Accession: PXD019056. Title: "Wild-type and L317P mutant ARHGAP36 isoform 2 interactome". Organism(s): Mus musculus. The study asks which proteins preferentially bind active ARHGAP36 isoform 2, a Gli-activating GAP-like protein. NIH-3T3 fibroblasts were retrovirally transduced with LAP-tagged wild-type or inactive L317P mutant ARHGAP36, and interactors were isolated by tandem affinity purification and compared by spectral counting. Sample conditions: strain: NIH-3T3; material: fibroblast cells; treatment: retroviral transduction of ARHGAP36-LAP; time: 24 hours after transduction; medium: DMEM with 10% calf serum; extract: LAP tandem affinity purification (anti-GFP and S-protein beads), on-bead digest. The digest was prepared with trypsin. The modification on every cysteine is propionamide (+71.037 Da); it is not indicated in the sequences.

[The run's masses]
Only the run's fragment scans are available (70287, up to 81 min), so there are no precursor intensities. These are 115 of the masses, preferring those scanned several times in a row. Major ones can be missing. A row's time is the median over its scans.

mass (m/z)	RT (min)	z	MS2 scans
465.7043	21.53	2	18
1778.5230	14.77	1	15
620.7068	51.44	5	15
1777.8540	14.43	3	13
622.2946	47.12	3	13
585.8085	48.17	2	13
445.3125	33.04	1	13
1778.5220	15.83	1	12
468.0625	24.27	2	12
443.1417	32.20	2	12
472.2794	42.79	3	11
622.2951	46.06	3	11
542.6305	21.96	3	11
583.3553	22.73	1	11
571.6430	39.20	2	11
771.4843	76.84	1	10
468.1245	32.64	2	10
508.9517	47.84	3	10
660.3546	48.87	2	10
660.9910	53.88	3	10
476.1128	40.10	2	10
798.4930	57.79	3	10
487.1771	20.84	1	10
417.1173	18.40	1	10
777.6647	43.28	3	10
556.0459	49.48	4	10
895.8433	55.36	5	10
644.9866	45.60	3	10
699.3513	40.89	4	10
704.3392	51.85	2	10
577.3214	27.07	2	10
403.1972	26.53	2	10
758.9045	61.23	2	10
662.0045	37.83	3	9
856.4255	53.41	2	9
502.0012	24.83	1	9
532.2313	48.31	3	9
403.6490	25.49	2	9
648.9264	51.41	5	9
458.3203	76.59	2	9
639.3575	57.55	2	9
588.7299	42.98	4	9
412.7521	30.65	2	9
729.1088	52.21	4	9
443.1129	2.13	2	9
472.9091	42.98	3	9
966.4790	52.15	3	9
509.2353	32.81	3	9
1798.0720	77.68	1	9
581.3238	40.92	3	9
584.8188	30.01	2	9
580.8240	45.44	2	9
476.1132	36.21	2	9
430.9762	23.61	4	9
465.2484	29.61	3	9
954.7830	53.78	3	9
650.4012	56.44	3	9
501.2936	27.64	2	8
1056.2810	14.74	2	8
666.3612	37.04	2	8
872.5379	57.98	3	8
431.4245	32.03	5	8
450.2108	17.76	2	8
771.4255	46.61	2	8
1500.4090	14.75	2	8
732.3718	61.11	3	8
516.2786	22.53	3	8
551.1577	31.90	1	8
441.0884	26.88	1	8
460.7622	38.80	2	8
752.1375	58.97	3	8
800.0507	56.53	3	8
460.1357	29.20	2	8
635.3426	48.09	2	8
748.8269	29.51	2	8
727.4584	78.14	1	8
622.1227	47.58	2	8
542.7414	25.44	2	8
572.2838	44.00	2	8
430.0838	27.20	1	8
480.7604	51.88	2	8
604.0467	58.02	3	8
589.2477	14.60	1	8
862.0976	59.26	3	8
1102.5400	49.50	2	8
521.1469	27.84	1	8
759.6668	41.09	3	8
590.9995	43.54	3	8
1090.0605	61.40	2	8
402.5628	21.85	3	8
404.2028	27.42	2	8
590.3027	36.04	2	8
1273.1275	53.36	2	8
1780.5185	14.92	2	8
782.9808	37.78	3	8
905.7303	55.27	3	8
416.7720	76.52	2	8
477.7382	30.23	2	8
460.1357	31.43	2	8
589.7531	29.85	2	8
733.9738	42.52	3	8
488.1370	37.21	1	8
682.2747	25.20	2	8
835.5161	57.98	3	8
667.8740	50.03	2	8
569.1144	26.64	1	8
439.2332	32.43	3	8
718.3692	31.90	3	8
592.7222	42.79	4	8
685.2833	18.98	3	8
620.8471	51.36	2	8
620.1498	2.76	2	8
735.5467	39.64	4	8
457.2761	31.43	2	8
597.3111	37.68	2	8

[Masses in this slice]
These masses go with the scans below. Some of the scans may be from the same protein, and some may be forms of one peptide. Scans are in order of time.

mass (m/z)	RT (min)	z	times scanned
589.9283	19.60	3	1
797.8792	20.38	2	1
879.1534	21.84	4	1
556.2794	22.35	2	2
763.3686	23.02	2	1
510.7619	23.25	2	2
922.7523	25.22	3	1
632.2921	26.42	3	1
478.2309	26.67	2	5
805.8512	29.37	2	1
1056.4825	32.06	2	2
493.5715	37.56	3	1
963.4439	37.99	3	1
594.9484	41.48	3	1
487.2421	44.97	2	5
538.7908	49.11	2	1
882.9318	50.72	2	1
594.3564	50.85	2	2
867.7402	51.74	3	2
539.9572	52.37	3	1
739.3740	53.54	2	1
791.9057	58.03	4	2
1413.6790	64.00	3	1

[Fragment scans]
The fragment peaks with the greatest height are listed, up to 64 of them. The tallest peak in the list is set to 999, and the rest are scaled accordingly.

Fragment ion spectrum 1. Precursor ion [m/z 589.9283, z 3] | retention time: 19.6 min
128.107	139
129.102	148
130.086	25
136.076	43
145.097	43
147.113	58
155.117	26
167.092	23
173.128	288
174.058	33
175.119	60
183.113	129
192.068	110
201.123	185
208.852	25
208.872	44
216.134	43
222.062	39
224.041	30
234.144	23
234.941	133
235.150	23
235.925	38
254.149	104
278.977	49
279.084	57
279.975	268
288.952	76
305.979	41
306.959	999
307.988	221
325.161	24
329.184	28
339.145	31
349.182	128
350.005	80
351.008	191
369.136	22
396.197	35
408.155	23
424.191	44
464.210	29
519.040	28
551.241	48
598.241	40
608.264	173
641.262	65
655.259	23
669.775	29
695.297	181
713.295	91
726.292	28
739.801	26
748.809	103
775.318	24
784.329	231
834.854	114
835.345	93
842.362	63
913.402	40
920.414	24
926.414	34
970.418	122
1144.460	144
Best candidate: VTAASGHCGAFSGSDSSR (almost certain)
Labelled peaks: a2 (173.128), y16++ (784.329), b2 (201.123), y7 (695.297), y6 (608.264), y11 (1144.460), b2-H2O (183.113), y3 (349.182), y10 (970.418), y17++ (834.854), b3-H2O (254.149), y15++ (748.809), y14++ (713.295), y12++ (641.262), y8 (842.362), y1 (175.119), y5 (551.241), y9 (913.402), b10 (926.414), y7-H2O++ (339.145), y13++ (669.775), y4 (464.210), y15-H2O++ (739.801), y16-H2O++ (775.318), internal GHC (369.136)

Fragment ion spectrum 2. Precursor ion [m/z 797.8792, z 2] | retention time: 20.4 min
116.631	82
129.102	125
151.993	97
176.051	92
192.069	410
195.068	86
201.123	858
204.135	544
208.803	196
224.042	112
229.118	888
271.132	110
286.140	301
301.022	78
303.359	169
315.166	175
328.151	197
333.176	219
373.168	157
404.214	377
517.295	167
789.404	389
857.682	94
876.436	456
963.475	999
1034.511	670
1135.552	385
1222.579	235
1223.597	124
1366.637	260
Best candidate: VEGSSTASSGSQLAEGK (almost certain)
Labelled peaks: y10 (963.475), b2 (229.118), a2 (201.123), y11 (1034.511), y2 (204.135), y9 (876.436), y8 (789.404), y12 (1135.552), y4 (404.214), b3 (286.140), y15 (1366.637), y13 (1222.579), y3 (333.176), y3-H2O (315.166), y5 (517.295), b4 (373.168), y1-H2O (129.102)

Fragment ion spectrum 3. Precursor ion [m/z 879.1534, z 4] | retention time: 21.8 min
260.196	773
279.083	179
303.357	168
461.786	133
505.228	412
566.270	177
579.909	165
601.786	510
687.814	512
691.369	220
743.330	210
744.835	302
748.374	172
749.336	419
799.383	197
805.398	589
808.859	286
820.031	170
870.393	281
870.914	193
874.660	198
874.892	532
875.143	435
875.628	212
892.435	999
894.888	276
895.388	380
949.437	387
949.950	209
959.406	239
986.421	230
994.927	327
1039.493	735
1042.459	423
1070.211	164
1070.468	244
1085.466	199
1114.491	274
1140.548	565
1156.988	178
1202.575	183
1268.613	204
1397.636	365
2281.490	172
Best candidate: SSSKDSRPSQAAGDNQGDEAKEQTFSGGTSQDIK (almost certain)
Labelled peaks: y9 (892.435), y2 (260.196), y10 (1039.493), y8 (805.398), y11 (1140.548), precursor-NH3++++ (874.892), b14++ (687.814), b12++ (601.786), precursor-NH3++++ isotope (875.143), b22+++ (749.336), b5 (505.228), y18++ (949.437), b18++ isotope (895.388), y13 (1397.636), b20++ (994.927), b15++ (744.835), b16++ (808.859), b18++ (894.888), b11-NH3 (1114.491), b19++ (959.406), b20-NH3++ (986.421), y6 (691.369), y12 (1268.613), b32+++ (1085.466), precursor-H2O++++ (874.660), b12 (1202.575), b11++ (566.270), y7 (748.374)

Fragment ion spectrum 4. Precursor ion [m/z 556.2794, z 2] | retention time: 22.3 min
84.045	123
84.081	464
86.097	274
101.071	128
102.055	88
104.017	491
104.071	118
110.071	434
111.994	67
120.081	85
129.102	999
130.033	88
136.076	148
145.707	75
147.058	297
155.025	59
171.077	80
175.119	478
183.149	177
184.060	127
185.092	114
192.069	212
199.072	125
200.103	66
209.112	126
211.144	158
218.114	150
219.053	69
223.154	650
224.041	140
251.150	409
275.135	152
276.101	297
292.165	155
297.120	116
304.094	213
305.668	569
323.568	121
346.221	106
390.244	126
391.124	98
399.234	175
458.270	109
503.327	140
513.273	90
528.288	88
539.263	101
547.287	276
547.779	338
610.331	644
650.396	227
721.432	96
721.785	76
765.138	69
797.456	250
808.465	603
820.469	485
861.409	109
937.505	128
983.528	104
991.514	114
Best candidate: CESAFLSKR (almost certain)
Labelled peaks: y7 (808.465), y1 (175.119), Imm-K-NH3 (84.081), a1 (147.058), a2 (276.101), Imm-L/I (86.097), y5 (650.396), b2 (304.094), y4 (503.327), y8 (937.505), y3 (390.244), Imm-E-H2O (84.045), b3 (391.124), y6 (721.432), Imm-E (102.055), Imm-F (120.081)

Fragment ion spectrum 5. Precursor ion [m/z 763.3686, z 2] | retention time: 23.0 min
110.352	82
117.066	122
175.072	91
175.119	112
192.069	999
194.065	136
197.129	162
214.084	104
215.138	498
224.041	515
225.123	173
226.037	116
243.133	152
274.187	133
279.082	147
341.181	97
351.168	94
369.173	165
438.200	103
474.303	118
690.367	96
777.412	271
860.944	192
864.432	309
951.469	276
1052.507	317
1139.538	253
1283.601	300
Best candidate: EIGSSTSSSSETVVR (almost certain)
Labelled peaks: a2 (215.138), y10 (1052.507), y8 (864.432), y13 (1283.601), y9 (951.469), y7 (777.412), y11 (1139.538), b2-H2O (225.123), b4-H2O (369.173), b2 (243.133), y2 (274.187), y4 (474.303), y1 (175.119), y6 (690.367), internal SS (175.072)

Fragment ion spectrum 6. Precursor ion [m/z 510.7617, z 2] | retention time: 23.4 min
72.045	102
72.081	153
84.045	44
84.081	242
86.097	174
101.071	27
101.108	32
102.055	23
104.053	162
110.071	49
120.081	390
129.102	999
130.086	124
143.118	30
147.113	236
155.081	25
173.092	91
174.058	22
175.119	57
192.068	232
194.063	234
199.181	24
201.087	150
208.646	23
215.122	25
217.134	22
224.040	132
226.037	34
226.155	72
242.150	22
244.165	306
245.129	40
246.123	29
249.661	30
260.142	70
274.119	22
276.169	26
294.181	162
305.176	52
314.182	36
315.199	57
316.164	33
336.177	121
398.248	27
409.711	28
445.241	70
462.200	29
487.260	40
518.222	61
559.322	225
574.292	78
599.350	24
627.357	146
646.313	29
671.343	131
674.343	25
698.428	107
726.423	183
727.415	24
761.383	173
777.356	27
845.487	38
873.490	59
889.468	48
Best candidate: MKSDPFAPK (almost certain)
Labelled peaks: y1-H2O (129.102), Imm-F (120.081), y2 (244.165), Imm-K-NH3 (84.081), y1 (147.113), y5 (559.322), y7 (761.383), Imm-M (104.053), y1-NH3 (130.086), y2-H2O (226.155), y8++ (445.241), b2 (260.142), y3 (315.199), y8 (889.468), internal PFA (316.164), Imm-K (101.108), b4 (462.200), b7 (777.356), y6 (674.343)
Further peaks fit a co-eluting peptide: RLQTQVFK, 2+, precursor 510.30. Ions: y2 (294.181), b3 (398.248), b5 (627.357), b6 (726.423), b7 (873.490)

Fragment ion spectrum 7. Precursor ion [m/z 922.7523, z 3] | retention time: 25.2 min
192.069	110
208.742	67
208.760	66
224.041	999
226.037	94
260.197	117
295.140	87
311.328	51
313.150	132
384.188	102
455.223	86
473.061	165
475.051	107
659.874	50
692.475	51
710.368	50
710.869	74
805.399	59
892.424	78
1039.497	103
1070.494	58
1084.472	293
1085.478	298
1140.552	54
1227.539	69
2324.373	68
Compared with scan 3, the neutral mass is about 747.35 Da lighter. Recurring here: scan 3's y2, y8, y9, y10 and y11. Shifted by that mass: scan 3's b12 to 455.223 (b5 here).
Best candidate: PSQAAGDNQGDEAKEQTFSGGTSQDIK (highly likely)
Labelled peaks: b3 (313.150), y2 (260.197), y10 (1039.497), b4 (384.188), b3-H2O (295.140), b5 (455.223), y9 (892.424), y24++ (1227.539), y8 (805.399), y20++ (1070.494), y11 (1140.552)

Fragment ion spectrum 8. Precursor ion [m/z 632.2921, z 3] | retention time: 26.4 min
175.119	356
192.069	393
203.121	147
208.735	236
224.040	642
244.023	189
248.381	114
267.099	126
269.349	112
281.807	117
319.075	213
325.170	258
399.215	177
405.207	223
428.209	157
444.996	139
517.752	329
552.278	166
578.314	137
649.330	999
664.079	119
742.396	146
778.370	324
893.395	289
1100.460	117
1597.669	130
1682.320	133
Best candidate: QRKAEEMEDEPFTER (almost certain)
Labelled peaks: y5 (649.330), y1 (175.119), y6 (778.370), y7 (893.395), y5++ (325.170), y3 (405.207), y4 (552.278), b7-H2O++ (428.209), b6 (742.396), b9-NH3 (1100.460)

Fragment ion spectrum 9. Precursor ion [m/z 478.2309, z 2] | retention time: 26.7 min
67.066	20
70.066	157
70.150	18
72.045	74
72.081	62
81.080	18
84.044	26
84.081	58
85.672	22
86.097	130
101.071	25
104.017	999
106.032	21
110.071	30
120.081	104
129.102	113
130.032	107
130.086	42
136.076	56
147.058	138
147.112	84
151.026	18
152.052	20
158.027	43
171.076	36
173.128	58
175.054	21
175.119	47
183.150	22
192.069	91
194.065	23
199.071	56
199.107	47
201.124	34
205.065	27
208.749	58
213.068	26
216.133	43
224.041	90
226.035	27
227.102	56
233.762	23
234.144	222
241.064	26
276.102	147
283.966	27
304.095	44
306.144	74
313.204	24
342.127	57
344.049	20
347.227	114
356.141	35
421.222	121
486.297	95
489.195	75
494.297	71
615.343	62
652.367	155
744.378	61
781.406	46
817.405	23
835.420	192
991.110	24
Against scan 4, this peptide measures about 156.10 Da lighter. The peaks in common include that scan's b2. Shifted by that mass: that scan's y3 to 234.144 (y2 here), y4 to 347.227 (y3 here), y5 to 494.297 (y4 here), y7 to 652.367 (y6 here), y8 to 781.406 (y7 here).
Best candidate: CESAFLSK (almost certain)
Labelled peaks: y2 (234.144), y6 (652.367), a2 (276.102), a1 (147.058), Imm-L/I (86.097), y3 (347.227), y1-H2O (129.102), Imm-F (120.081), y1 (147.112), internal SAF (306.144), y4 (494.297), Imm-K-NH3 (84.081), y7 (781.406), b2 (304.095), y2-H2O (216.133), y1-NH3 (130.086), Imm-E-H2O (84.044)

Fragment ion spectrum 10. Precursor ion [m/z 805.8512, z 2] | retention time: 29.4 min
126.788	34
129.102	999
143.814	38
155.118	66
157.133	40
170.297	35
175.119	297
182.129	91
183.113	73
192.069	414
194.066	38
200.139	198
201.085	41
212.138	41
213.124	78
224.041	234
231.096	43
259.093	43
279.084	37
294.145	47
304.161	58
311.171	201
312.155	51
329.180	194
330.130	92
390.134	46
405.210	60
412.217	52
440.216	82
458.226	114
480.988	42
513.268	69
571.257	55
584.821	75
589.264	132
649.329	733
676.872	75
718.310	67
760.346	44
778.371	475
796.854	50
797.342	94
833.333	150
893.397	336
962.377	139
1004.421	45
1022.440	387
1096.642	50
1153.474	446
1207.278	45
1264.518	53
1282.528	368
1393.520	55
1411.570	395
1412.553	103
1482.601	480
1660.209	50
Compared with scan 8, this peptide measures about 284.17 Da lighter. Recurring here: scan 8's y1, y3, y5, y6 and y7. Moved by the same mass: scan 8's b6 to 458.226 (b4 here).
Best candidate: KAEEMEDEPFTER (almost certain)
Labelled peaks: y5 (649.329), y12 (1482.601), y6 (778.371), y9 (1153.474), y11 (1411.570), y8 (1022.440), y10 (1282.528), y7 (893.397), y1 (175.119), b3-H2O (311.171), b2 (200.139), b3 (329.180), b7 (833.333), b8 (962.377), b5 (589.264), b4 (458.226), precursor-NH3++ (797.342), internal AEE (330.130), b2-H2O (182.129), b4-H2O (440.216), b2-NH3 (183.113), b6 (718.310), y3 (405.210), y2 (304.161), b5-H2O (571.257), y10-H2O (1264.518), b3-NH3 (312.155), precursor-H2O++ (796.854), internal EEM (390.134), y8-H2O (1004.421), internal TE (231.096), internal EE (259.093), internal AE (201.085)

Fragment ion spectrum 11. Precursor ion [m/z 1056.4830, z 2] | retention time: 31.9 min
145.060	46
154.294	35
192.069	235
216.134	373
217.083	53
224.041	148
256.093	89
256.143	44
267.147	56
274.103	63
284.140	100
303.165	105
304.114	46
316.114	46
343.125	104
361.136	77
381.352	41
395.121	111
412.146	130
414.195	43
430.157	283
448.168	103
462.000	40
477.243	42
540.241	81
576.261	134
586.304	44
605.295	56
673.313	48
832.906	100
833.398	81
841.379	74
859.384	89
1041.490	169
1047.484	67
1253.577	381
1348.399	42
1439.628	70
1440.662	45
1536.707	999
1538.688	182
Best candidate: GSESSKPWPDATTYGAGSASR (almost certain)
Labelled peaks: y15 (1536.707), y13 (1253.577), internal SK (216.134), b5-H2O (430.157), y11 (1041.490), b6 (576.261), internal SSK (303.165), b4-H2O (343.125), b5 (448.168), y16++ (832.906), internal PW (284.140), b3-H2O (256.093), b8 (859.384), b4 (361.136), b8-H2O (841.379), y14 (1439.628), precursor-H2O++ (1047.484), b3 (274.103), y7 (605.295), internal SE (217.083), b7 (673.313), internal SES (304.114), b2 (145.060), internal PW-CO (256.143), y5 (477.243)

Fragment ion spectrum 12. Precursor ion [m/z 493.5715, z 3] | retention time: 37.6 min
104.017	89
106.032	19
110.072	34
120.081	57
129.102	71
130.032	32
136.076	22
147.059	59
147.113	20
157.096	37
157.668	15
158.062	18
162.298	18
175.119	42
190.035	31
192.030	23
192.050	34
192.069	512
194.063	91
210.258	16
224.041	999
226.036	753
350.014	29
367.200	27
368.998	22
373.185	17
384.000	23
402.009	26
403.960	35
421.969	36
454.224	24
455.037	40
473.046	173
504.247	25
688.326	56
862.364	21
Best candidate: M(ox)KVELCSFSGYK (highly likely)
Labelled peaks: y1-H2O (129.102), Imm-F (120.081), y6 (688.326), y3 (367.200), b4 (504.247), y4 (454.224), Imm-Y (136.076), y7 (862.364), y1 (147.113)

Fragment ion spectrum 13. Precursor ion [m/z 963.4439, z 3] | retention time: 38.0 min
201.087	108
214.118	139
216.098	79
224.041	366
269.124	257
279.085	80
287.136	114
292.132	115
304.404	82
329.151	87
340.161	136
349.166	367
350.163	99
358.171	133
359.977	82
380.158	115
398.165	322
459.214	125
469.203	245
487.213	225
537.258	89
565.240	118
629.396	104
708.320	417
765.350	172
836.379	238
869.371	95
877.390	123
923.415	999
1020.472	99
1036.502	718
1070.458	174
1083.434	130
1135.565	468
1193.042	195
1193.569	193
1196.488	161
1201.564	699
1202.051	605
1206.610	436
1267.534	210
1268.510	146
Best candidate: GAASAEPGSSNHNSMGNLAVLSQGNTSSSR (highly likely)
Labelled peaks: y9 (923.415), y10 (1036.502), y24++ (1201.564), y11 (1135.565), y12 (1206.610), y7 (708.320), b4-H2O (269.124), b6-H2O (469.203), y8 (836.379), b6 (487.213), b14 (1267.534), y24-NH3++ (1193.042), b5-H2O (340.161), b5 (358.171), b19++ (877.390), b4 (287.136), internal AE (201.087), y5 (537.258), internal SQ (216.098)

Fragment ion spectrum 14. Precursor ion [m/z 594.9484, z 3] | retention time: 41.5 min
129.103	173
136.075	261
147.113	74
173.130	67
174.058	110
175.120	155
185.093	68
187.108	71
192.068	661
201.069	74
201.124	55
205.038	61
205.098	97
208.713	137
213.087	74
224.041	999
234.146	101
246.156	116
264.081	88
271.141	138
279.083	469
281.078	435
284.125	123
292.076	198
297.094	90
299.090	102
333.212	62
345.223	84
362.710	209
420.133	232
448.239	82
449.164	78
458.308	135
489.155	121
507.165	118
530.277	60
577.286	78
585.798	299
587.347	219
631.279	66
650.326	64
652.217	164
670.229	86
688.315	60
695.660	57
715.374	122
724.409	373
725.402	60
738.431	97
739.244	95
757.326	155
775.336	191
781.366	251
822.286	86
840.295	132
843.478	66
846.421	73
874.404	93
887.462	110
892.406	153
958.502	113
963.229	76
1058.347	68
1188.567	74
Best candidate: MDRDLGSVQGFEDVSK (highly likely)
Labelled peaks: y7 (781.366), b7 (775.336), y1-H2O (129.103), b7-H2O (757.326), y8-NH3 (892.406), y2 (234.146), b8 (874.404), y4 (448.239), y5 (577.286), y1 (147.113), b11-H2O (1188.567), b5 (631.279), y3 (333.212), b6 (688.315)

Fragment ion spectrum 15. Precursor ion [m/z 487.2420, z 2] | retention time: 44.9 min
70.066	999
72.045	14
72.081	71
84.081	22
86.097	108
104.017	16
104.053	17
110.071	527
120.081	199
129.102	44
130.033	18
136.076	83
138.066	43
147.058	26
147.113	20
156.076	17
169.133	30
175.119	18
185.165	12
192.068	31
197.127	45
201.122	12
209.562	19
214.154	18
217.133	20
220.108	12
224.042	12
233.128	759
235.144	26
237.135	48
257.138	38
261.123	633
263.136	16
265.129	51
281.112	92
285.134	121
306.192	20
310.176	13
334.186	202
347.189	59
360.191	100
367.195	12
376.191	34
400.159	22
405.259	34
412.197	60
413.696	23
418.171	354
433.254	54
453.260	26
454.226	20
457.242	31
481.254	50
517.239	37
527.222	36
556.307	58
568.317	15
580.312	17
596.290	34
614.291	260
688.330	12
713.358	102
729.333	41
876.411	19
Best candidate: unassigned

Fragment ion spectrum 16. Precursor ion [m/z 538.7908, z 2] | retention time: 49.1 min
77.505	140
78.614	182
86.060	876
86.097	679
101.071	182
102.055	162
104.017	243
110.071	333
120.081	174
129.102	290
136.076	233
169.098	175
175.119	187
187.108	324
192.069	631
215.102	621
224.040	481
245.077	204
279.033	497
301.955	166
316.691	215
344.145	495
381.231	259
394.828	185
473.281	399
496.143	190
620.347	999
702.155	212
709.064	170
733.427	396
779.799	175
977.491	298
Best candidate: VDEIFGQLR (almost certain)
Labelled peaks: y5 (620.347), Imm-L/I (86.097), b2 (215.102), b3 (344.145), y4 (473.281), y6 (733.427), a2 (187.108), y8 (977.491), internal DE (245.077), y1 (175.119), Imm-Q (101.071), Imm-F (120.081), Imm-E (102.055)

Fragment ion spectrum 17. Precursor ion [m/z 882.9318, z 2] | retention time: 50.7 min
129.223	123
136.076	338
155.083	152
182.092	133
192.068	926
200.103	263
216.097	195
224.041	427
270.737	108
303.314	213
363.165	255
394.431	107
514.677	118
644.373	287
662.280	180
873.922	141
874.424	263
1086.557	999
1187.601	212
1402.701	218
Best candidate: QAYTNTPMVDNELLR (highly likely)
Labelled peaks: y9 (1086.557), Imm-Y (136.076), y5 (644.373), b2 (200.103), precursor-NH3++ (874.424), b3 (363.165), y12 (1402.701), y10 (1187.601), internal TN (216.097), b6-NH3 (662.280), precursor-H2O++ (873.922), b2-H2O (182.092)

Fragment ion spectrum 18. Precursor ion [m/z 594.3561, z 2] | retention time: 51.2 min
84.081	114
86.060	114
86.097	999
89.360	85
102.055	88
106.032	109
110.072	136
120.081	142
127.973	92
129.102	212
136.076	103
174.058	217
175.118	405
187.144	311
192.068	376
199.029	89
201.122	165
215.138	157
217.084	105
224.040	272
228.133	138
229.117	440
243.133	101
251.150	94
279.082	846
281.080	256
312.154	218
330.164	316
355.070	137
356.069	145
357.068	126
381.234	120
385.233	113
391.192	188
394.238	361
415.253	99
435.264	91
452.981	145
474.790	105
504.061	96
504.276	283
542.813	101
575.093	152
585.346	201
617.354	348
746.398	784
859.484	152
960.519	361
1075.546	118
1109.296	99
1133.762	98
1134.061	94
Best candidate: unassigned

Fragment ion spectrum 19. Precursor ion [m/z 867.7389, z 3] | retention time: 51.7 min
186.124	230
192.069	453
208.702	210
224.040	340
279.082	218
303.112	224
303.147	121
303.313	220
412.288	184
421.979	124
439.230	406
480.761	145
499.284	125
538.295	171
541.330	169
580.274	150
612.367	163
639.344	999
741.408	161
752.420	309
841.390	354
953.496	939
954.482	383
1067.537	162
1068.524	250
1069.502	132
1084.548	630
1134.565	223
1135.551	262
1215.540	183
Best candidate: GKLIEAEDNMNCQMSNITVTYR (almost certain)
Labelled peaks: y5 (639.344), y8 (953.496), y9 (1084.548), y3 (439.230), y6 (752.420), b2 (186.124), internal CQ (303.112), b4 (412.288), y4 (538.295), b5 (541.330), b6 (612.367), b7 (741.408)

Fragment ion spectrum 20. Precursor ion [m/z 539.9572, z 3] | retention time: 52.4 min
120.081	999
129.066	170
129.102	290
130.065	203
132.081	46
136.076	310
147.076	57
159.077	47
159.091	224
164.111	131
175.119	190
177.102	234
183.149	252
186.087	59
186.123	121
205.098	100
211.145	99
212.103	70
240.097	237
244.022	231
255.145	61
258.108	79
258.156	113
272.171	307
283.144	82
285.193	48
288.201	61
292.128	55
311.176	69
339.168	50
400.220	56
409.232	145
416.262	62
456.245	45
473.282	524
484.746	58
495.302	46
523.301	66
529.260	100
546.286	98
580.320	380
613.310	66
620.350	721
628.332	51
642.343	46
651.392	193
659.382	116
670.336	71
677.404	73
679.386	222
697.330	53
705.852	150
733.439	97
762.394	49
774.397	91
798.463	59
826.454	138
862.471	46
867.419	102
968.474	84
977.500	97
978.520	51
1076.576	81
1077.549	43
Against scan 16, the neutral mass is about 541.28 Da heavier. Recurring here: that scan's y1, y4, y5, y6 and y8.
Best candidate: EQVGKVDEIFGQLR (almost certain)
Labelled peaks: Imm-F (120.081), y5 (620.350), y4 (473.282), b2-H2O (240.097), y1 (175.119), b8-H2O (867.419), y8 (977.500), y6 (733.439), y9 (1076.576), b2 (258.108), y3 (416.262), y2 (288.201), internal GKVD (400.220), b3-H2O (339.168), internal VGK (285.193), y7 (862.471)

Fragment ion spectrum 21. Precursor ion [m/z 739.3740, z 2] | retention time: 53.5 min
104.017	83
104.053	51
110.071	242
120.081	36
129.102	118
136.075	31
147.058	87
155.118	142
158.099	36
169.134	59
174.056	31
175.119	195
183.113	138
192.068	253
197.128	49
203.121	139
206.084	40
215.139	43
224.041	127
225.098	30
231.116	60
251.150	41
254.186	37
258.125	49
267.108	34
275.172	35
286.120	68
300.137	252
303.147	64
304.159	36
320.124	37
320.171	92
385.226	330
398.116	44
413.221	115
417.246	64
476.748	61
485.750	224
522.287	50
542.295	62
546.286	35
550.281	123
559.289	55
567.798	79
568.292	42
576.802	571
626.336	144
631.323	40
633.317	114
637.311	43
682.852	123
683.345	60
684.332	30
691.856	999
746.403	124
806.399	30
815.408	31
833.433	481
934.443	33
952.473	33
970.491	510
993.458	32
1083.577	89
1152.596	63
Best candidate: TLADHHKEELER (highly likely)
Labelled peaks: Imm-H (110.071), y1 (175.119), y3 (417.246), b2-H2O (197.128), b2 (215.139), y2 (304.159), y4 (546.286)

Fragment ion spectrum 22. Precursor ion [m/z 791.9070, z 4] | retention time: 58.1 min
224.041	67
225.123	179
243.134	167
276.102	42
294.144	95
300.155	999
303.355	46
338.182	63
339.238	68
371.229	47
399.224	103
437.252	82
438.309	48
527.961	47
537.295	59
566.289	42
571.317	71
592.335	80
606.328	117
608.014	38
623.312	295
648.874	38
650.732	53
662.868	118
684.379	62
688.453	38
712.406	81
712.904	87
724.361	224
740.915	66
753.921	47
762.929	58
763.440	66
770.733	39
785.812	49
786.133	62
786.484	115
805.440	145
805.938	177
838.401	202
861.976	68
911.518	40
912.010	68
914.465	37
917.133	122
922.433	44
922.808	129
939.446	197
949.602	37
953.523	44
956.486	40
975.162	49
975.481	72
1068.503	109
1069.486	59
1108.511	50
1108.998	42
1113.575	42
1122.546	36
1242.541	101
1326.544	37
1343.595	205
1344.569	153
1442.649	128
Best candidate: (ac)-SIGVPIKVLHEAEGHIVTCETNTGEVYR (almost certain)
Labelled peaks: b3 (300.155), y5 (623.312), y6 (724.361), y11 (1343.595), y7 (838.401), y8 (939.446), b2-H2O (225.123), b15++ isotope (805.938), b2 (243.134), b15++ (805.440), y24+++ (922.808), y12 (1442.649), y9 (1068.503), b4 (399.224), y10 (1242.541), y3 (437.252), internal PIK (339.238), b16++ (861.976), y2 (338.182), b15+++ (537.295), y19++ (1108.511), internal VPIK (438.309), a4 (371.229), y8-NH3 (922.433), b18-NH3++ (953.523), internal TC (276.102), b20++ (1113.575), y4 (566.289), b17++ (911.518), internal PIKVLH (688.453), b17+++ (608.014), b9 (949.602), y11-NH3 (1326.544)

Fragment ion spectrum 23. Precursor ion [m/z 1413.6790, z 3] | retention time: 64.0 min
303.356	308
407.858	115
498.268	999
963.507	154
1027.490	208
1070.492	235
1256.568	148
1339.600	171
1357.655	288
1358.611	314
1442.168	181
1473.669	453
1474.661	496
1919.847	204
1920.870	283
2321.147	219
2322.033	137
Best candidate: DADFGTVHGAVSVTPPAPTLLSGEPWYPWYSWQQPPER (about even)
Labelled peaks: y4 (498.268), y11 isotope (1474.661), y11 (1473.669), y10-H2O (1358.611), b14 (1357.655), b11 (1070.492), y8 (1027.490), b13 (1256.568)

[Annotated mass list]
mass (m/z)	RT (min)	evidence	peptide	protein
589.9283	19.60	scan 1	VTAASGHCGAFSGSDSSR	FAM120A
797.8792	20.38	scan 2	VEGSSTASSGSQLAEGK	FAM120A
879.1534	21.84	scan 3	SSSKDSRPSQAAGDNQGDEAKEQTFSGGTSQDIK	Thrap3
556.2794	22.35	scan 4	CESAFLSKR	Rpl24
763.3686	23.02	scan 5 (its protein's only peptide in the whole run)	EIGSSTSSSSETVVR	Frmd6 (rests on one peptide)
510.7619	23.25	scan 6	MKSDPFAPK	Thrap3
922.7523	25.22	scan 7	PSQAAGDNQGDEAKEQTFSGGTSQDIK	Thrap3
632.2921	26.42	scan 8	QRKAEEMEDEPFTER	Thrap3
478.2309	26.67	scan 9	CESAFLSK	Rpl24
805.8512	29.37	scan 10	KAEEMEDEPFTER	Thrap3
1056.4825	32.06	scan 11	GSESSKPWPDATTYGAGSASR	Thrap3
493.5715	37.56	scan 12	M(ox)KVELCSFSGYK	Rpl24
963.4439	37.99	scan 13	GAASAEPGSSNHNSMGNLAVLSQGNTSSSR	Znf281
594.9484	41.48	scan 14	MDRDLGSVQGFEDVSK	Zc3h13
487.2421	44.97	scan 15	unassigned	-
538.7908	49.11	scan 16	VDEIFGQLR	Gar1
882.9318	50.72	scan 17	QAYTNTPMVDNELLR	Zc3h13
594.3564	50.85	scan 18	unassigned	-
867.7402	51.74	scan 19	GKLIEAEDNMNCQMSNITVTYR	Snrpd3
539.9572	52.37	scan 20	EQVGKVDEIFGQLR	Gar1
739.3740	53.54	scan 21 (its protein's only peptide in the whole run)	TLADHHKEELER	Jmjd1c (rests on one peptide)
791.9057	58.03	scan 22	(ac)-SIGVPIKVLHEAEGHIVTCETNTGEVYR	Snrpd3
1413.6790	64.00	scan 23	DADFGTVHGAVSVTPPAPTLLSGEPWYPWYSWQQPPER (uncertain)	Mrps18b, if the peptide is right

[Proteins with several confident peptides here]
- Scans 1 and 2: 2 peptides of Constitutive coactivator of PPAR-gamma-like protein 1 (FAM120A, Q6A0A9). These scans cover residues 501-517 and 910-927 of its 1112 residues.
- Scans 3, 6, 7, 8, 10 and 11: 6 peptides of Thyroid hormone receptor-associated protein 3 (Thrap3, Q569Z6). These scans cover residues 182-236, 385-393 and 479-493 of its 951 residues.
- Scans 4, 9 and 12: 3 peptides of Large ribosomal subunit protein eL24 (Rpl24, Q8BP67). These scans cover residues 1-12 and 36-44 of its 157 residues.
- Scans 14 and 17: 2 peptides of Zinc finger CCCH domain-containing protein 13 (Zc3h13, E9Q784). These scans cover residues 1478-1493 and 1678-1692 of its 1729 residues.
- Scans 16 and 20: 2 peptides of H/ACA ribonucleoprotein complex subunit 1 (Gar1, Q9CY66). These scans cover residues 119-132 of its 231 residues.
- Scans 19 and 22: 2 peptides of Small nuclear ribonucleoprotein Sm D3 (Snrpd3, P62320). These scans cover residues 2-51 of its 126 residues.